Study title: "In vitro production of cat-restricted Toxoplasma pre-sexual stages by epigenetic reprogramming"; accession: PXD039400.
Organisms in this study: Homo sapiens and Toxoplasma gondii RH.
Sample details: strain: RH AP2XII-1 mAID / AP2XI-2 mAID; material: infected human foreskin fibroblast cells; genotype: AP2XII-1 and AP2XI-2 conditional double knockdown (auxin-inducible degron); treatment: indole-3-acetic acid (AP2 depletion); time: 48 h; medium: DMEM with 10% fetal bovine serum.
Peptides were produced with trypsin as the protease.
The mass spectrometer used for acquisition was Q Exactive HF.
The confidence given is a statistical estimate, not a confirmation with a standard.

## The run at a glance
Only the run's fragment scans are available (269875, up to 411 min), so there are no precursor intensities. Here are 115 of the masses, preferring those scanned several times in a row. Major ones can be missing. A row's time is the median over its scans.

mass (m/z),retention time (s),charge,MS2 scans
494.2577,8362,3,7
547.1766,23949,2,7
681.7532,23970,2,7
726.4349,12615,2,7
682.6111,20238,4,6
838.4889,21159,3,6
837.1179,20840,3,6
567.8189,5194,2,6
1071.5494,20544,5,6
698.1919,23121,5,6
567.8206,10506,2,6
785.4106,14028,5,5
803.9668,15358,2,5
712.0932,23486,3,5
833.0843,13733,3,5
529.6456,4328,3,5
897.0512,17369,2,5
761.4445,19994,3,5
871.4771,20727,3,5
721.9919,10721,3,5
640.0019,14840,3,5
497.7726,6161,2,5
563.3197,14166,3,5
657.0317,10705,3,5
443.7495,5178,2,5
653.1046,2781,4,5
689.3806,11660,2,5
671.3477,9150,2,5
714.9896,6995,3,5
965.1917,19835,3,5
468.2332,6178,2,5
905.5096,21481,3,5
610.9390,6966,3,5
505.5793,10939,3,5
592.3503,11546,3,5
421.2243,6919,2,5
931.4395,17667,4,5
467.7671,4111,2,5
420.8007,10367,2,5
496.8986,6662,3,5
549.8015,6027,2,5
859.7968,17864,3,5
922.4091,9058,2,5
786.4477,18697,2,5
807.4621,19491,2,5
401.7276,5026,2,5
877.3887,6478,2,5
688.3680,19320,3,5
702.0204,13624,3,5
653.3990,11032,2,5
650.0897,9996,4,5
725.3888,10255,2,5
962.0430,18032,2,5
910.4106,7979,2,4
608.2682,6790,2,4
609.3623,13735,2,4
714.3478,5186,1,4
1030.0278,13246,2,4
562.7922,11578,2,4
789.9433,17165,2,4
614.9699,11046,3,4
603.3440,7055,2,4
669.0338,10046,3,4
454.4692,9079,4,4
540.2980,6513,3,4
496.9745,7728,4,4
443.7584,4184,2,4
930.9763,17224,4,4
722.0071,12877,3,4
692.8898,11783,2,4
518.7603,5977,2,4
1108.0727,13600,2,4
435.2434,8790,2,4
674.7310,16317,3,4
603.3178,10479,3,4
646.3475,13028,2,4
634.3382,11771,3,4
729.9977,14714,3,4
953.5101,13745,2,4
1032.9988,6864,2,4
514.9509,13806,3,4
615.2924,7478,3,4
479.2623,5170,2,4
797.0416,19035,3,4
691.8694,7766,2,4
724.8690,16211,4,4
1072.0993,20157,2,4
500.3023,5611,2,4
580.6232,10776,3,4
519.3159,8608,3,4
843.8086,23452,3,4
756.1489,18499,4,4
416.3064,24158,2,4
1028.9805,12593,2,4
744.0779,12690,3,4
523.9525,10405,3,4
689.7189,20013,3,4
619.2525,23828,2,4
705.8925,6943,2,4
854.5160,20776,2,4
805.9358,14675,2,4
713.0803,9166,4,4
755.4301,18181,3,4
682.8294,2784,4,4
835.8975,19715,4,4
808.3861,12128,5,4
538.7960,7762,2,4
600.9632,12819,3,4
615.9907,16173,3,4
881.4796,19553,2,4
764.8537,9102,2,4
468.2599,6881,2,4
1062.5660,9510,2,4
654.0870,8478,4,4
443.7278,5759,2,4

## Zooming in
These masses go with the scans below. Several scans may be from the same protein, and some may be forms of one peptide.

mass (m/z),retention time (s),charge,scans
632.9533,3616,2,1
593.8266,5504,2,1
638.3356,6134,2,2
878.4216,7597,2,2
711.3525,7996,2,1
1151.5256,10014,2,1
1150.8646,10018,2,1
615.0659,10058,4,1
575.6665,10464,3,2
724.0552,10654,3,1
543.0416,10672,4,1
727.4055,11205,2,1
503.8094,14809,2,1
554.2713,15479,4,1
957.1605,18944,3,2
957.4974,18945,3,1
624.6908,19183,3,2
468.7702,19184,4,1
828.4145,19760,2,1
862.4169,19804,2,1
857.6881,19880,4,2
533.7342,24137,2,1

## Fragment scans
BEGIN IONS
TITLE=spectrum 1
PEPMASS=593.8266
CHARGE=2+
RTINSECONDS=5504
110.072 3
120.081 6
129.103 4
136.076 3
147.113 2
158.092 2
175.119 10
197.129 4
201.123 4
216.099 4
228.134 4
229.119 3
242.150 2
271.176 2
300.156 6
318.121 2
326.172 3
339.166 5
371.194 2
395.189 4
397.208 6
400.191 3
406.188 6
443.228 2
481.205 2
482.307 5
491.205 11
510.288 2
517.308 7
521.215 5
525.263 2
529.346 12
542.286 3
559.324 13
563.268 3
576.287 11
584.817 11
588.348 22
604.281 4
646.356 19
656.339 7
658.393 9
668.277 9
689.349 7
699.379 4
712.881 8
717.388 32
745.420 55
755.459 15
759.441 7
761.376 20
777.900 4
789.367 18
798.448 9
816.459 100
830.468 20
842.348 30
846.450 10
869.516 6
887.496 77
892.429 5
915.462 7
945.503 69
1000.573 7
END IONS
Matched peaks: 816.459 = y7 | 887.496 = y8 | 745.420 = y6 | 529.346 = y4 | 584.817 = prec-H2O²⁺ | 175.119 = y1 | 658.393 = y5 | 798.448 = y7-H2O | 1000.573 = y9 | 300.156 = b3 | 158.092 = y1-NH3 | 371.194 = b4
Best hit: ADLAASELLQR (firm)
Source protein: Dolichyl-diphosphooligosaccharide--protein glycosyltransferase subunit 1 (BN1205_046775, V4ZL48, Toxoplasma gondii)

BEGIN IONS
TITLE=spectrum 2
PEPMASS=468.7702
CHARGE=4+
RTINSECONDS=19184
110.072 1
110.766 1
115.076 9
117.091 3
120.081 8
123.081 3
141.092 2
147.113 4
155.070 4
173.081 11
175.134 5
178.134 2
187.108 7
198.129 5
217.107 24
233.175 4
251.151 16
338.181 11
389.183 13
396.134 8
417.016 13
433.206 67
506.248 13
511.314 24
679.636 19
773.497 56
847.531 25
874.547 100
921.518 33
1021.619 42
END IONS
Matched peaks: 874.547 = y7 | 773.497 = y6 | 1021.619 = y8 | 511.314 = y8²⁺ | 251.151 = b2 | 506.248 = b4-H2O | 338.181 = b3 | 120.081 = Imm-F | 147.113 = y1 | 110.072 = Imm-H
Best hit: LHSWLDVFTFRPLLK (good)
Source protein: Dolichyl-diphosphooligosaccharide--protein glycosyltransferase subunit 1 (BN1205_046775, V4ZL48, Toxoplasma gondii)

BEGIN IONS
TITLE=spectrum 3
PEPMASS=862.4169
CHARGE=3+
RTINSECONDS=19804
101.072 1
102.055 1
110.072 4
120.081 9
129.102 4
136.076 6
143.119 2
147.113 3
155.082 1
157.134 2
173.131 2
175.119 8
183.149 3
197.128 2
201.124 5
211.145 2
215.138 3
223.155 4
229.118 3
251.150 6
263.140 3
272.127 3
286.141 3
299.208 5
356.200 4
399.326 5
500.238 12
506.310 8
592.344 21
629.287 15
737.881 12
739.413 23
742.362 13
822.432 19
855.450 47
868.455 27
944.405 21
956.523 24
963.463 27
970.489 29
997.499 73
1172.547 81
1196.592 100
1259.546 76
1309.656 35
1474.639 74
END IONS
Matched peaks: 1172.547 = y10 | 1474.639 = y13 | 997.499 = b8 | 855.450 = y7 | 970.489 = y8 | 868.455 = b7 | 739.413 = b6 | 592.344 = b5 | 629.287 = y5 | 742.362 = y6 | 500.238 = y4 | 120.081 = Imm-F | 175.119 = y1 | 251.150 = b2 | 201.124 = internal IS | 223.155 = a2 | 110.072 = Imm-H | 229.118 = internal EV | 102.055 = Imm-E | 101.072 = Imm-Q
Best hit: HLLEVFEEISQSSDDLIEGMHR selected as M+1 (good)
Source protein: Dolichyl-diphosphooligosaccharide--protein glycosyltransferase subunit 1 (BN1205_046775, V4ZL48, Toxoplasma gondii)

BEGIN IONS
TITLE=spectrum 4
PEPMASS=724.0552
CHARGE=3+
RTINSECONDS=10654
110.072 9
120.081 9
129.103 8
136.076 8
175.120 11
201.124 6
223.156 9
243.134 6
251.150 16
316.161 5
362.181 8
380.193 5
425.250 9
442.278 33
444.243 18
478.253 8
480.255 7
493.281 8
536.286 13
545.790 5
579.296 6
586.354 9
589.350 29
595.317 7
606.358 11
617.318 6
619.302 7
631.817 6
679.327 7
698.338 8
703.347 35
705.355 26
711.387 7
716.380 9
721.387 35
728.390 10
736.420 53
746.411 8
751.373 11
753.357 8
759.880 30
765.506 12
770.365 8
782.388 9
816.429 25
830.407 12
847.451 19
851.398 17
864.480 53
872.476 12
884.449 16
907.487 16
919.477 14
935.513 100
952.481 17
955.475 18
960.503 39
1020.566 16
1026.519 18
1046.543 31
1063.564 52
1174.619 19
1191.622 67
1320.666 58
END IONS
Matched peaks: 935.513 = y8 | 1191.622 = y10 | 1320.666 = y11 | 864.480 = y7 | 736.420 = y6 | 1063.564 = y9 | 960.503 = b8-H2O | 721.387 = b6 | 442.278 = y4 | 1046.543 = y9-NH3 | 589.350 = y5 | 1174.619 = y10-NH3 | 847.451 = y7-NH3 | 251.150 = b2 | 606.358 = b5 | 175.120 = y1 | 223.156 = a2 | 120.081 = Imm-F | 716.380 = y12-NH3²⁺ | 425.250 = b7²⁺ | 782.388 = y13²⁺ | 110.072 = Imm-H | 362.181 = b3-H2O | 493.281 = b4 | 243.134 = internal LE | 380.193 = b3
Best hit: HLELLDKEQQAQFFPGLR selected as M+1 (firm)
Source protein: Dolichyl-diphosphooligosaccharide--protein glycosyltransferase subunit 1 (BN1205_046775, V4ZL48, Toxoplasma gondii)

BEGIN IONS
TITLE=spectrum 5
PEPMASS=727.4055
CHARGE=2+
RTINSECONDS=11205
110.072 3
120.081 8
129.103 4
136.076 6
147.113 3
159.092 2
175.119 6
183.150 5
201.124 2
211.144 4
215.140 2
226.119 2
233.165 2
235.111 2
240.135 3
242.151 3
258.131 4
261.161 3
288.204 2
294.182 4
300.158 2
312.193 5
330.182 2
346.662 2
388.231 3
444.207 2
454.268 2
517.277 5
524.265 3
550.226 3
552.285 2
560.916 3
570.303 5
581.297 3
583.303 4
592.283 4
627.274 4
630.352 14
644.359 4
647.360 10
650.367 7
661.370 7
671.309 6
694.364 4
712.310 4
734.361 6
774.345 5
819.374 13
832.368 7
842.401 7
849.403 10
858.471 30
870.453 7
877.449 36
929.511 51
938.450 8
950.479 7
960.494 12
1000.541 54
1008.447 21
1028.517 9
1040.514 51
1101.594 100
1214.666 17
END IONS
Matched peaks: 1101.594 = y11 | 1000.541 = y10 | 929.511 = y9 | 858.471 = y8 | 1214.666 = y12 | 630.352 = y6 | 647.360 = y13-H2O²⁺ | 175.119 = y1 | 517.277 = y5 | 312.193 = internal PLT | 183.150 = internal PL-CO | 294.182 = internal PLT-H2O | 211.144 = internal PL | 388.231 = y4 | 240.135 = b3 | 300.158 = internal AEV | 215.140 = internal LT | 454.268 = b5
Best hit: AAPLTAAEVLEAAAR (firm)
Source protein: AP2 domain transcription factor AP2VIII-4 (BN1205_020235, V5BLE9, Toxoplasma gondii)

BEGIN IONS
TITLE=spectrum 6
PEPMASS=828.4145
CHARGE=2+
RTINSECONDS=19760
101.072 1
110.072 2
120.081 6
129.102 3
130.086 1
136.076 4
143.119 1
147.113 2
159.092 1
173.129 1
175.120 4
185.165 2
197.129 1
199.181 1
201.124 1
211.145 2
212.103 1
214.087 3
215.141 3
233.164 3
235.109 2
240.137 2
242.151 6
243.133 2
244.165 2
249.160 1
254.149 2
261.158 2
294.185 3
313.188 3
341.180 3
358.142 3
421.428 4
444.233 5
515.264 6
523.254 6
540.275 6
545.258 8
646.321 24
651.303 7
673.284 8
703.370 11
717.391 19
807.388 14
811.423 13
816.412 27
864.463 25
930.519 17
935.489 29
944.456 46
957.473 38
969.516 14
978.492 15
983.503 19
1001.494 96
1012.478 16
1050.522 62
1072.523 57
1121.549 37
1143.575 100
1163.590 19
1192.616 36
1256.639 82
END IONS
Matched peaks: no ion series assigned
Best hit: unidentified

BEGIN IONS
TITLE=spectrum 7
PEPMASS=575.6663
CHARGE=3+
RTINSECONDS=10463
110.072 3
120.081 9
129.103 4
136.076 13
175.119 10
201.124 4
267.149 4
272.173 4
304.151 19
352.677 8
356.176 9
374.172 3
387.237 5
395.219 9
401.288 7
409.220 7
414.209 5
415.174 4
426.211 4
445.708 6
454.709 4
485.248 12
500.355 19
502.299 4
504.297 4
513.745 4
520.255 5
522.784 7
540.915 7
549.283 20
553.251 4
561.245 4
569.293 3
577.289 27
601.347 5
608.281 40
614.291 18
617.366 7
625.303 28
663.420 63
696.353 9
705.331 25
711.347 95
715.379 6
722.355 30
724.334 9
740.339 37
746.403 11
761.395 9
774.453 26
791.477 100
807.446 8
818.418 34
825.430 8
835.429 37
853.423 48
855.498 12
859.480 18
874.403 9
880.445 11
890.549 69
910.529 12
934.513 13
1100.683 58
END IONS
Matched peaks: 791.477 = y6 | 890.549 = y7 | 663.420 = y5 | 1100.683 = y9 | 608.281 = b6-NH3 | 818.418 = b8-NH3 | 722.355 = b7 | 625.303 = b6 | 774.453 = y6-NH3 | 705.331 = b7-NH3 | 500.355 = y4 | 304.151 = b6-H2O²⁺ | 136.076 = Imm-Y | 934.513 = b9 | 175.119 = y1 | 395.219 = b4-H2O | 352.677 = b7-H2O²⁺ | 401.288 = y3 | 522.784 = b10-H2O²⁺ | 409.220 = b8-H2O²⁺ | 426.211 = internal GRPD
Best hit: QAGRPDPIVQYVLLR (firm)
Source protein: peptidyl-tRNA hydrolase (BN1205_070600, A0A125YY26, Toxoplasma gondii)

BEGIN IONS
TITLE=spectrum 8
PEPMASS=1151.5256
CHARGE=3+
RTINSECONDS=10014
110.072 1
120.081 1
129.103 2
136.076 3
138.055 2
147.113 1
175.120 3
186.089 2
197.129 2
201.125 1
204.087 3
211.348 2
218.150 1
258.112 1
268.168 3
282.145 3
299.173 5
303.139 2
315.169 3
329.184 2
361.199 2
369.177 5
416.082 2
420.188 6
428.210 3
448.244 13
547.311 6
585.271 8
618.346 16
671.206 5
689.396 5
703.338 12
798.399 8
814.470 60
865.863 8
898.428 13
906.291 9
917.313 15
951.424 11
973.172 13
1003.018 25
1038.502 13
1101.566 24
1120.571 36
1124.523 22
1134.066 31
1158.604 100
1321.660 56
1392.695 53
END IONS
Matched peaks: 1158.604 = y12 | 814.470 = y8 | 1321.660 = y13 | 1392.695 = y14 | 1101.566 = y11 | 618.346 = y6 | 448.244 = y4 | 703.338 = b7-H2O | 865.863 = b16-H2O²⁺ | 547.311 = y5 | 369.177 = b4-NH3 | 299.173 = b3 | 282.145 = b3-NH3 | 268.168 = internal PVA | 136.076 = Imm-Y | 329.184 = y3-H2O | 129.103 = y1-H2O | 197.129 = internal PV | 186.089 = b2 | 147.113 = y1 | 120.081 = Imm-F | 218.150 = y2 | 110.072 = Imm-H | 201.125 = y2-NH3
Best hit: QGLSSFTIQDGSHC(cam)N(deam)DFYAYGGTEPVAVTEAK selected as M+2 (tentative); or QGLSSFTIQDGSHC(cam)NDFYAYGGTEPVAVTEAK selected as M+3 (speculative); or QGLSSFTIQ(deam)DGSHC(cam)NDFYAYGGTEPVAVTEAK selected as M+2 (speculative)
Source protein: Serine carboxypeptidase S28, putative (BN1205_057270, B9QJ23, Toxoplasma gondii)

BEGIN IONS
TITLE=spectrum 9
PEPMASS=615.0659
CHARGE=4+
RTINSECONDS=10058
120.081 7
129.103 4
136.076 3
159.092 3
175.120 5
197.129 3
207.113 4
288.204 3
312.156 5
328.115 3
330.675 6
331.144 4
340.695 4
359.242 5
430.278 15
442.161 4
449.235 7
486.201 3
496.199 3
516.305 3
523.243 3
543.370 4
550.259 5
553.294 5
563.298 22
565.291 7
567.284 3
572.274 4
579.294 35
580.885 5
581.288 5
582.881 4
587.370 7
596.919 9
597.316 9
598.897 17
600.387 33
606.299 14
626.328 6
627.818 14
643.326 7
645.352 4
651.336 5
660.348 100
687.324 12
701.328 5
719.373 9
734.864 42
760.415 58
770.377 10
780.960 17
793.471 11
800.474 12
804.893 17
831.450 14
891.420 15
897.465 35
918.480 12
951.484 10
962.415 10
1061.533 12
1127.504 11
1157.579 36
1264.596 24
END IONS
Matched peaks: 760.415 = y7 | 734.864 = b13²⁺ | 1157.579 = b10 | 897.465 = b8 | 579.294 = b10²⁺ | 600.387 = y6 | 804.893 = b15-H2O²⁺ | 430.278 = y4 | 627.818 = b11²⁺ | 831.450 = y8 | 687.324 = b6 | 918.480 = y9 | 770.377 = b14²⁺ | 449.235 = b8²⁺ | 175.120 = y1 | 359.242 = y3 | 312.156 = internal PVD | 550.259 = b5 | 572.274 = internal PYPVD | 543.370 = y5 | 288.204 = y2 | 136.076 = Imm-Y | 197.129 = internal PV
Best hit: SPDLHHPLPYPVDASAC(cam)GLAALR (firm)
Source protein: Dolichyl-diphosphooligosaccharide--protein glycosyltransferase subunit 1 (BN1205_046775, V4ZL48, Toxoplasma gondii)
Likely co-fragmented peptide: C(cam)GILHPGEDFLC(cam)LEGK/3 at m/z 615.63, with 331.144 = b3 | 581.288 = b5 | 719.373 = y6 | 1264.596 = y11

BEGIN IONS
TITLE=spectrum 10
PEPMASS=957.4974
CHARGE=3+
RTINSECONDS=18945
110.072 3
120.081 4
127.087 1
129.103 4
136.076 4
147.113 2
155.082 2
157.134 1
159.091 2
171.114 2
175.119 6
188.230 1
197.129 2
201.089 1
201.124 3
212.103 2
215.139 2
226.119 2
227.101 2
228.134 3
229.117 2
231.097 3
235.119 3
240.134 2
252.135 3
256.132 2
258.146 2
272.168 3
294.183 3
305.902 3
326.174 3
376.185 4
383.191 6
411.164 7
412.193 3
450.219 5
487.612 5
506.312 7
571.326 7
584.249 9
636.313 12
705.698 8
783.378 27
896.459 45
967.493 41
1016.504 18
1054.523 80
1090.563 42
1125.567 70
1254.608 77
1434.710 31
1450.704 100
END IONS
Matched peaks: 1450.704 = y13 | 1054.523 = y9 | 1254.608 = y11 | 1125.567 = y10 | 896.459 = y7 | 967.493 = y8 | 783.378 = y6 | 636.313 = y5 | 571.326 = b12-NH3²⁺ | 383.191 = y6-H2O²⁺ | 175.119 = y1 | 120.081 = Imm-F | 136.076 = Imm-Y | 201.124 = internal SI | 228.134 = internal GAV | 197.129 = internal PV | 240.134 = internal AVS-H2O | 229.117 = internal VE | 258.146 = internal AVS | 171.114 = internal LG | 201.089 = internal EA
Best hit: AKYPASILGAVSSSSPVEASALFQAFDR selected as M+1 (good)
Source protein: Serine carboxypeptidase S28, putative (BN1205_057270, B9QJ23, Toxoplasma gondii)

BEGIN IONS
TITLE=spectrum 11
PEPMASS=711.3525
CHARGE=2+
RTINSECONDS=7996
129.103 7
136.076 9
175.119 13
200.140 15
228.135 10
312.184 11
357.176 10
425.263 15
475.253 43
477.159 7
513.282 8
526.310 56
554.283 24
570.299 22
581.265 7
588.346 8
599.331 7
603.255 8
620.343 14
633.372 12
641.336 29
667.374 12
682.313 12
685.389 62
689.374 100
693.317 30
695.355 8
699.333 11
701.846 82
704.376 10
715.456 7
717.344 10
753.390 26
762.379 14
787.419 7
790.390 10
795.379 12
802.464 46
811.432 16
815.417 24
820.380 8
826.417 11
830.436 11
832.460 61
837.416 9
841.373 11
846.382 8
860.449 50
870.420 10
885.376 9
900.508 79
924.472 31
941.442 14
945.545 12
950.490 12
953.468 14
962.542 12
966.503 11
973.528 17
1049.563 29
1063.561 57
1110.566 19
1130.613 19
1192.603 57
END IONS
Matched peaks: 685.389 = y7 | 832.460 = y8 | 475.253 = y5 | 1130.613 = y11 | 945.545 = y9 | 667.374 = y7-H2O | 129.103 = y1-H2O | 477.159 = b4
Best hit: MC(cam)NALFPLPSGSK (firm)
Source protein: Serine carboxypeptidase S28, putative (BN1205_057270, B9QJ23, Toxoplasma gondii)

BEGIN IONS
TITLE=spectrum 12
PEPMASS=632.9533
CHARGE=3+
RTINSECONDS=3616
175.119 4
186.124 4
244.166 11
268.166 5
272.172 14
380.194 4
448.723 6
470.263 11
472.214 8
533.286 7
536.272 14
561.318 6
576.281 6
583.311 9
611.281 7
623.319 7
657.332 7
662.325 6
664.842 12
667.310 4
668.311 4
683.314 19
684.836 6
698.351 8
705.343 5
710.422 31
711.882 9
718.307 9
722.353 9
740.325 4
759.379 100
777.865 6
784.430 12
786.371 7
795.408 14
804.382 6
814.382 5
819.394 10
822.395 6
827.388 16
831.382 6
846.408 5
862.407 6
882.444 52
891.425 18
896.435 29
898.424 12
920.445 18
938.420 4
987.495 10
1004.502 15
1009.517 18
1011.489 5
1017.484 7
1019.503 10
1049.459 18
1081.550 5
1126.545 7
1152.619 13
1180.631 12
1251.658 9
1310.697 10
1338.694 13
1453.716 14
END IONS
Matched peaks: no ion series assigned
Best hit: none found

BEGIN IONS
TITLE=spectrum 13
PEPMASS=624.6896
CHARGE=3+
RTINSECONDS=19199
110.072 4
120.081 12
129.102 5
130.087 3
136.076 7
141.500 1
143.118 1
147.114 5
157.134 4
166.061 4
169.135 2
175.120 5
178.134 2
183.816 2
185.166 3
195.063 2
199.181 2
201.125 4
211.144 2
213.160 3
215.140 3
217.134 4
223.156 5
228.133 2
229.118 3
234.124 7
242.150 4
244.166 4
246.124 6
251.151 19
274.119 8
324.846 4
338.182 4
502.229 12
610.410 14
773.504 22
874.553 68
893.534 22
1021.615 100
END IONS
The same neutral mass as scan 2, in a different charge state and at about the same time. Shared peaks include that scan's b2, b3, y1, y6, y7 and y8.
Matched peaks: 1021.615 = y8 | 874.553 = y7 | 773.504 = y6 | 251.151 = b2 | 120.081 = Imm-F | 502.229 = internal SWLD | 274.119 = internal SW | 246.124 = internal SW-CO | 129.102 = y1-H2O | 147.114 = y1 | 223.156 = a2 | 338.182 = b3 | 110.072 = Imm-H | 201.125 = internal LD-CO | 130.087 = y1-NH3 | 229.118 = internal LD | 211.144 = internal PL
Best hit: LHSWLDVFTFRPLLK (good)
Source protein: Dolichyl-diphosphooligosaccharide--protein glycosyltransferase subunit 1 (BN1205_046775, V4ZL48, Toxoplasma gondii)

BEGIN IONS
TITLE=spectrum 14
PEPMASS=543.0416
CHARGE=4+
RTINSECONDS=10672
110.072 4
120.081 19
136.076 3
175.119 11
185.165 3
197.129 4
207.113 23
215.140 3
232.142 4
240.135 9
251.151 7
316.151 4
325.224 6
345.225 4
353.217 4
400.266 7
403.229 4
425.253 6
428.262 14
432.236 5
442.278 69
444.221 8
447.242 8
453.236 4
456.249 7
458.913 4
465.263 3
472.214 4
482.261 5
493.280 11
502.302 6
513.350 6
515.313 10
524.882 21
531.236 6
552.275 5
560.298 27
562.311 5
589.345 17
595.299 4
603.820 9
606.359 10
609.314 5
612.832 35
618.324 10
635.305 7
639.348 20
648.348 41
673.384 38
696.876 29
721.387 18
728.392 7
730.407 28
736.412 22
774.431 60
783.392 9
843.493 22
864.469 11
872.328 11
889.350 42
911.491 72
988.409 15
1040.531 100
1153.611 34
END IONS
Matched peaks: 442.278 = y4 | 736.412 = y6 | 120.081 = Imm-F | 721.387 = b6 | 589.345 = y5 | 493.280 = b4 | 175.119 = y1 | 864.469 = y7 | 606.359 = b5 | 251.151 = b2 | 425.253 = b7²⁺ | 609.314 = b10-NH3²⁺ | 110.072 = Imm-H | 345.225 = y3
Best hit: HLELLDKEQQAQFFPGLR (firm)
Source protein: Dolichyl-diphosphooligosaccharide--protein glycosyltransferase subunit 1 (BN1205_046775, V4ZL48, Toxoplasma gondii)
Likely co-fragmented peptide: SFPAAIEHTIQWAR/3 at m/z 542.95, with 432.236 = y3 | 560.298 = y4 | 673.384 = y5 | 774.431 = y6 | 911.491 = y7 | 1040.531 = y8 | 1153.611 = y9

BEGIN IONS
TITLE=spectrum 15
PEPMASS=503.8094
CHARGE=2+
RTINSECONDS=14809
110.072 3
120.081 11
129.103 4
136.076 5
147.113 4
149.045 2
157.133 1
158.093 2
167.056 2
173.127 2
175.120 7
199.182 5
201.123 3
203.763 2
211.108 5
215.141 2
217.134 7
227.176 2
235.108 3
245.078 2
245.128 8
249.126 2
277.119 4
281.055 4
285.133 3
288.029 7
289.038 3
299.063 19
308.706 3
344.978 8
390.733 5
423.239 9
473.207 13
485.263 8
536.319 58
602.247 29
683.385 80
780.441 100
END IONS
Matched peaks: 780.441 = y6 | 683.385 = y5 | 536.319 = y4 | 120.081 = Imm-F | 423.239 = y3 | 245.128 = internal PF | 175.120 = y1 | 217.134 = internal PF-CO | 199.182 = a2 | 227.176 = b2 | 215.141 = internal LT | 158.093 = y1-NH3
Best hit: LLPFLTFR (good)
Source protein: AP2 domain transcription factor AP2VIII-4 (BN1205_020235, V5BLE9, Toxoplasma gondii)

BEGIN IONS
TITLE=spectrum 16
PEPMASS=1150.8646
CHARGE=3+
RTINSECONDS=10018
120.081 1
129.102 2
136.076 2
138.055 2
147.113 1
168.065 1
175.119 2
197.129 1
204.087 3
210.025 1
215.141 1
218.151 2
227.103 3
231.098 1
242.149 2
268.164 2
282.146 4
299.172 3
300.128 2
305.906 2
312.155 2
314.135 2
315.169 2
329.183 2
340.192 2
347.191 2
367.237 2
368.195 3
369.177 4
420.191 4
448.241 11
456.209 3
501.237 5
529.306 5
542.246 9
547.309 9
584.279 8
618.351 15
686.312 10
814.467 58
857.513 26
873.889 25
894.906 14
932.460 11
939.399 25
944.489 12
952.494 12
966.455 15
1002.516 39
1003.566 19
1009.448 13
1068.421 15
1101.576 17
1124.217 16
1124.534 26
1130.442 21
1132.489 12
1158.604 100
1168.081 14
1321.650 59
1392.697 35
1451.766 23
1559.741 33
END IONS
Matched peaks: 1158.604 = y12 | 1321.650 = y13 | 814.467 = y8 | 1392.697 = y14 | 939.399 = b17-NH3²⁺ | 1101.576 = y11 | 966.455 = y18²⁺ | 618.351 = y6 | 944.489 = b9-H2O | 448.241 = y4 | 547.309 = y5 | 529.306 = y5-H2O | 369.177 = b4-NH3 | 282.146 = b3-NH3 | 299.172 = b3 | 456.209 = b5-NH3 | 368.195 = b4-H2O | 227.103 = internal EP | 136.076 = Imm-Y | 347.191 = y3 | 268.164 = internal PVA | 329.183 = y3-H2O | 218.151 = y2 | 242.149 = internal IQ | 129.102 = y1-H2O | 147.113 = y1 | 120.081 = Imm-F | 215.141 = internal TI | 197.129 = internal PV | 231.098 = internal TE
Best hit: QGLSSFTIQDGSHC(cam)NDFYAYGGTEPVAVTEAK selected as M+1 (good)
Source protein: Serine carboxypeptidase S28, putative (BN1205_057270, B9QJ23, Toxoplasma gondii)

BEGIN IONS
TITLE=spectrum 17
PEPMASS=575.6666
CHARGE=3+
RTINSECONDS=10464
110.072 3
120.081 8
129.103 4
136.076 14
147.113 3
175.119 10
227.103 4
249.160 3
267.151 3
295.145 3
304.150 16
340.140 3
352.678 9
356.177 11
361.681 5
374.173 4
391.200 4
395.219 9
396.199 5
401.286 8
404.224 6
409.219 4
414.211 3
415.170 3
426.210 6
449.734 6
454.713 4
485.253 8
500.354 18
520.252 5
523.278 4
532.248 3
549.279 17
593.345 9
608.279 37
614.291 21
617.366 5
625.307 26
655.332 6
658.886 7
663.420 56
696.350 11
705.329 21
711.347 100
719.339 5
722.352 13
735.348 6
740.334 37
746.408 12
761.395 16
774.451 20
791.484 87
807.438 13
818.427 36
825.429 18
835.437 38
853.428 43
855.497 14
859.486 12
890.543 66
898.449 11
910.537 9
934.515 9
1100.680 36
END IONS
The same precursor as scan 7 and at about the same time. The peaks in common include that scan's b9, y1, y3, y4, y5, y6, y7 and y9.
Matched peaks: 791.484 = y6 | 890.543 = y7 | 663.420 = y5 | 835.437 = b8 | 608.279 = b6-NH3 | 818.427 = b8-NH3 | 1100.680 = y9 | 625.307 = b6 | 705.329 = b7-NH3 | 774.451 = y6-NH3 | 500.354 = y4 | 304.150 = b6-H2O²⁺ | 136.076 = Imm-Y | 722.352 = b7 | 175.119 = y1 | 395.219 = b4-H2O | 934.515 = b9 | 352.678 = b7-H2O²⁺ | 401.286 = y3 | 426.210 = internal GRPD | 361.681 = b7²⁺ | 396.199 = b4-NH3 | 409.219 = b8-H2O²⁺ | 523.278 = b10-NH3²⁺
Best hit: QAGRPDPIVQYVLLR (firm)
Source protein: peptidyl-tRNA hydrolase (BN1205_070600, A0A125YY26, Toxoplasma gondii)

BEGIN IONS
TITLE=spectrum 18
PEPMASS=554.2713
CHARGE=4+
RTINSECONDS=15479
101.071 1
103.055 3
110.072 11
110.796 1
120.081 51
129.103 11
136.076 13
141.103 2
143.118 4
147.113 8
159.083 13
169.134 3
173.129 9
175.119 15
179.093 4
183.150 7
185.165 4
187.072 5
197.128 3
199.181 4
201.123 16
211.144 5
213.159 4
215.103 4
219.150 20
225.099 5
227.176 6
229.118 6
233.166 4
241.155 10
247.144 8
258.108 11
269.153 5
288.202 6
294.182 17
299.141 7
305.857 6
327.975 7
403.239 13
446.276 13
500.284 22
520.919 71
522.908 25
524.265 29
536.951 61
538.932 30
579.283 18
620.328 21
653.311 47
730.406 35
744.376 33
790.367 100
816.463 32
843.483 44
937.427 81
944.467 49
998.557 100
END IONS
Matched peaks: 790.367 = y5 | 937.427 = y6 | 120.081 = Imm-F | 653.311 = y4 | 524.265 = y3 | 219.150 = a2 | 175.119 = y1 | 136.076 = Imm-Y | 110.072 = Imm-H | 247.144 = b2
Best hit: FVEVSHFGNIFFHEWYR (good)
Source protein: Dolichyl-diphosphooligosaccharide--protein glycosyltransferase subunit 1 (BN1205_046775, V4ZL48, Toxoplasma gondii)

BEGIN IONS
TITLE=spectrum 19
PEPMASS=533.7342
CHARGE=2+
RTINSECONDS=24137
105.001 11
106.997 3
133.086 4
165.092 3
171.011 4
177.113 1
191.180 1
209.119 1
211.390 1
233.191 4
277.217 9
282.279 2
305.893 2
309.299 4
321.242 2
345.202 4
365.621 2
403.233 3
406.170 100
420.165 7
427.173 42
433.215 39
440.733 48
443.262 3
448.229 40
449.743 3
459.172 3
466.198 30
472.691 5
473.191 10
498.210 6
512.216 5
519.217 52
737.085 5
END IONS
Matched peaks: 519.217 = b6 | 433.215 = y5
Best hit: YGPGSGDGGSGR (speculative)
Source protein: Keratin, type I cytoskeletal 24 (KRT24, Q2M2I5, Homo sapiens) (or a close relative), a common contaminant, if the peptide is right

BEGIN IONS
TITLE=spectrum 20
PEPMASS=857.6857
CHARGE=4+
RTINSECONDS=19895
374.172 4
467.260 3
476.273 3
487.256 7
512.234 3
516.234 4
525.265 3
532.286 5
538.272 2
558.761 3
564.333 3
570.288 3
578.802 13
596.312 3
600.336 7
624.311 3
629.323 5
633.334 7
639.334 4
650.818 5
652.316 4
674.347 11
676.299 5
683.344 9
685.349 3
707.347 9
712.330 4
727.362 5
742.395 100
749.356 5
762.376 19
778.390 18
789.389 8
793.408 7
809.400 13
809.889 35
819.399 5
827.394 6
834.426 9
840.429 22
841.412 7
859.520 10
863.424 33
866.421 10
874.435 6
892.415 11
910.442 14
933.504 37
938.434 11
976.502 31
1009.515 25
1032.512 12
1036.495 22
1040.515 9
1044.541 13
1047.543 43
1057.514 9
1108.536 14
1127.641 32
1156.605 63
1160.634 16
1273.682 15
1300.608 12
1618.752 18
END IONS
Matched peaks: no ion series assigned
Best hit: unassigned

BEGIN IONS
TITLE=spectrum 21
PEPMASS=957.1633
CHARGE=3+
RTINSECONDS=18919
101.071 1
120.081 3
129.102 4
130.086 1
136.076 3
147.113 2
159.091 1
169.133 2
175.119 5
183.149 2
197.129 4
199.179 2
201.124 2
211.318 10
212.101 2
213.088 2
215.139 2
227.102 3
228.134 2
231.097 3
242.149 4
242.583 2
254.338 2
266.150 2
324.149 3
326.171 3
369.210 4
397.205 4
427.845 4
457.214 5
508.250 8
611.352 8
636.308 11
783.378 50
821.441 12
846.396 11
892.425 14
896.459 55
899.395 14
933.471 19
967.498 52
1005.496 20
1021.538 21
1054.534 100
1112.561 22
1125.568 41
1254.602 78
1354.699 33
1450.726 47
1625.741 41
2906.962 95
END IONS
Matched peaks: 1054.534 = y9 | 1254.602 = y11 | 896.459 = y7 | 967.498 = y8 | 783.378 = y6 | 1450.726 = y13 | 1125.568 = y10 | 636.308 = y5 | 508.250 = y4 | 175.119 = y1 | 397.205 = internal PVEA | 242.149 = internal LGA | 197.129 = internal PV | 369.210 = internal PASI | 120.081 = Imm-F | 326.171 = internal PVE | 136.076 = Imm-Y | 201.124 = internal SI | 266.150 = b5²⁺ | 228.134 = internal GAV | 169.133 = internal PV-CO | 101.071 = Imm-Q
Best hit: AKYPASILGAVSSSSPVEASALFQAFDR (good)
Source protein: Serine carboxypeptidase S28, putative (BN1205_057270, B9QJ23, Toxoplasma gondii)

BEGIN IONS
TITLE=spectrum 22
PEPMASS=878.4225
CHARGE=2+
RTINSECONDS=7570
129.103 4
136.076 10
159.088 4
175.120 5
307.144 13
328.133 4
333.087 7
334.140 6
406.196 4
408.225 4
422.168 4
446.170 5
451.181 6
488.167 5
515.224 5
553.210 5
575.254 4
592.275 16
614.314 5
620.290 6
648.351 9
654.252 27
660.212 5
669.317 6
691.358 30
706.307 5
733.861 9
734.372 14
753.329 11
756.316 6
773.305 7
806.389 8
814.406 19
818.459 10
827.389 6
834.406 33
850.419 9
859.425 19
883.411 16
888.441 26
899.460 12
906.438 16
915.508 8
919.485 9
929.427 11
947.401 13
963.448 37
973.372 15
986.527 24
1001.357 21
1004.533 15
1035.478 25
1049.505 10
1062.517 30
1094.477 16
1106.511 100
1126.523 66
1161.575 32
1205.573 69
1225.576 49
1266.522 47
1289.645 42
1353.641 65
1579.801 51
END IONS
Matched peaks: 1106.511 = y10 | 1205.573 = y11 | 1035.478 = y9 | 906.438 = y8 | 592.275 = y5 | 451.181 = b4 | 446.170 = internal WSGD | 575.254 = y5-NH3 | 406.196 = y4 | 129.103 = y1-H2O
Best hit: FSTDVVAETNVWSGDK selected as M+1 (good)
Source protein: Serine carboxypeptidase S28, putative (BN1205_057270, B9QJ23, Toxoplasma gondii)

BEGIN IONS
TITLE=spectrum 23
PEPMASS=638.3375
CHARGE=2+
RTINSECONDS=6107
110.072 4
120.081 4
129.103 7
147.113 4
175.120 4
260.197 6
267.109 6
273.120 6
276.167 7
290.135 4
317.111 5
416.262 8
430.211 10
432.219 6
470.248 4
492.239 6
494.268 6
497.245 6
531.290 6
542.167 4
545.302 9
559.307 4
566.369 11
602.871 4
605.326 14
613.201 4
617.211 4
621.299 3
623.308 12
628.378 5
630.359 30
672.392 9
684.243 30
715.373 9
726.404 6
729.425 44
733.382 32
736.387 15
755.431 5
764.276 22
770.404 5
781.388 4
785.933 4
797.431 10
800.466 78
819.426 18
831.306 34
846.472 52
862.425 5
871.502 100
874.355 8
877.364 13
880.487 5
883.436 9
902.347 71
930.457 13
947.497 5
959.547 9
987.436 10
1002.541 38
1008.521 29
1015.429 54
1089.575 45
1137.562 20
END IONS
Matched peaks: 871.502 = y8 | 800.466 = y7 | 1089.575 = y10 | 729.425 = y6 | 1002.541 = y9 | 630.359 = y5 | 416.262 = y3 | 531.290 = y4 | 273.120 = b3 | 175.120 = y1
Best hit: ANSMAAVVDQIR selected as M+1 (good)
Likely co-fragmented peptide: AGKPVIC(cam)ATQM(ox)LESM(ox)IK/3 at m/z 636.99, with 147.113 = y1 | 260.197 = y2 | 494.268 = y4 | 566.369 = b6 | 623.308 = y5 | 736.387 = y6 | 797.431 = b8

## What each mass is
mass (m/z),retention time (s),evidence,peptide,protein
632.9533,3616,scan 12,no label,-
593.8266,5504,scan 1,ADLAASELLQR,Dolichyl-diphosphooligosaccharide--protein glycosyltransferase subunit 1 (V4ZL48)
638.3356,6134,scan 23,ANSMAAVVDQIR selected as M+1,-
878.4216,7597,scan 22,FSTDVVAETNVWSGDK selected as M+1,"Serine carboxypeptidase S28, putative (B9QJ23)"
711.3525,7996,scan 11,MC(cam)NALFPLPSGSK,"Serine carboxypeptidase S28, putative (B9QJ23)"
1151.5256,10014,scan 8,QGLSSFTIQDGSHC(cam)N(deam)DFYAYGGTEPVAVTEAK selected as M+2 (uncertain),"Serine carboxypeptidase S28, putative (B9QJ23)"
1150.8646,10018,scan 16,QGLSSFTIQDGSHC(cam)NDFYAYGGTEPVAVTEAK selected as M+1,"Serine carboxypeptidase S28, putative (B9QJ23)"
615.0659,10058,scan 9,SPDLHHPLPYPVDASAC(cam)GLAALR,Dolichyl-diphosphooligosaccharide--protein glycosyltransferase subunit 1 (V4ZL48)
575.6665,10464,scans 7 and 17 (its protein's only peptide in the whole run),QAGRPDPIVQYVLLR,peptidyl-tRNA hydrolase (A0A125YY26) (rests on one peptide)
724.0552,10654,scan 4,HLELLDKEQQAQFFPGLR selected as M+1,Dolichyl-diphosphooligosaccharide--protein glycosyltransferase subunit 1 (V4ZL48)
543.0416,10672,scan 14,HLELLDKEQQAQFFPGLR,Dolichyl-diphosphooligosaccharide--protein glycosyltransferase subunit 1 (V4ZL48)
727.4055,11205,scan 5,AAPLTAAEVLEAAAR,AP2 domain transcription factor AP2VIII-4 (V5BLE9)
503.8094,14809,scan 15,LLPFLTFR,AP2 domain transcription factor AP2VIII-4 (V5BLE9)
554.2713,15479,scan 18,FVEVSHFGNIFFHEWYR,Dolichyl-diphosphooligosaccharide--protein glycosyltransferase subunit 1 (V4ZL48)
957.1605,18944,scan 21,AKYPASILGAVSSSSPVEASALFQAFDR,"Serine carboxypeptidase S28, putative (B9QJ23)"
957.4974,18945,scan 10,AKYPASILGAVSSSSPVEASALFQAFDR selected as M+1,"Serine carboxypeptidase S28, putative (B9QJ23)"
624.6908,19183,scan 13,LHSWLDVFTFRPLLK,Dolichyl-diphosphooligosaccharide--protein glycosyltransferase subunit 1 (V4ZL48)
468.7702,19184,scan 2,LHSWLDVFTFRPLLK,Dolichyl-diphosphooligosaccharide--protein glycosyltransferase subunit 1 (V4ZL48)
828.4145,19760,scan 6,no label,-
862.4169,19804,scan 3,HLLEVFEEISQSSDDLIEGMHR selected as M+1,Dolichyl-diphosphooligosaccharide--protein glycosyltransferase subunit 1 (V4ZL48)
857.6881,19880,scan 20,no label,-
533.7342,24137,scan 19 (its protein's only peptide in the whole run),YGPGSGDGGSGR (only a guess),"KRT24 of Homo sapiens (or a close relative), a contaminant, if the peptide is right (rests on one peptide)"

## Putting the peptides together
- Scans 1, 2, 3, 4, 9, 13, 14 and 18: 6 peptides of Dolichyl-diphosphooligosaccharide--protein glycosyltransferase subunit 1 (BN1205_046775, V4ZL48, Toxoplasma gondii). These scans cover residues 201-223, 523-539, 716-730, 810-831, 864-881 and 915-925 of its 955 residues.
- Scans 5 and 15: 2 peptides of AP2 domain transcription factor AP2VIII-4 (BN1205_020235, V5BLE9, Toxoplasma gondii). These scans cover residues 1657-1664 and 2863-2877 of its 3417 residues.
- Scans 8, 10, 11, 16, 21 and 22: 4 peptides of Serine carboxypeptidase S28, putative (BN1205_057270, B9QJ23, Toxoplasma gondii). These scans cover residues 383-410, 598-626 and 663-694 of its 738 residues.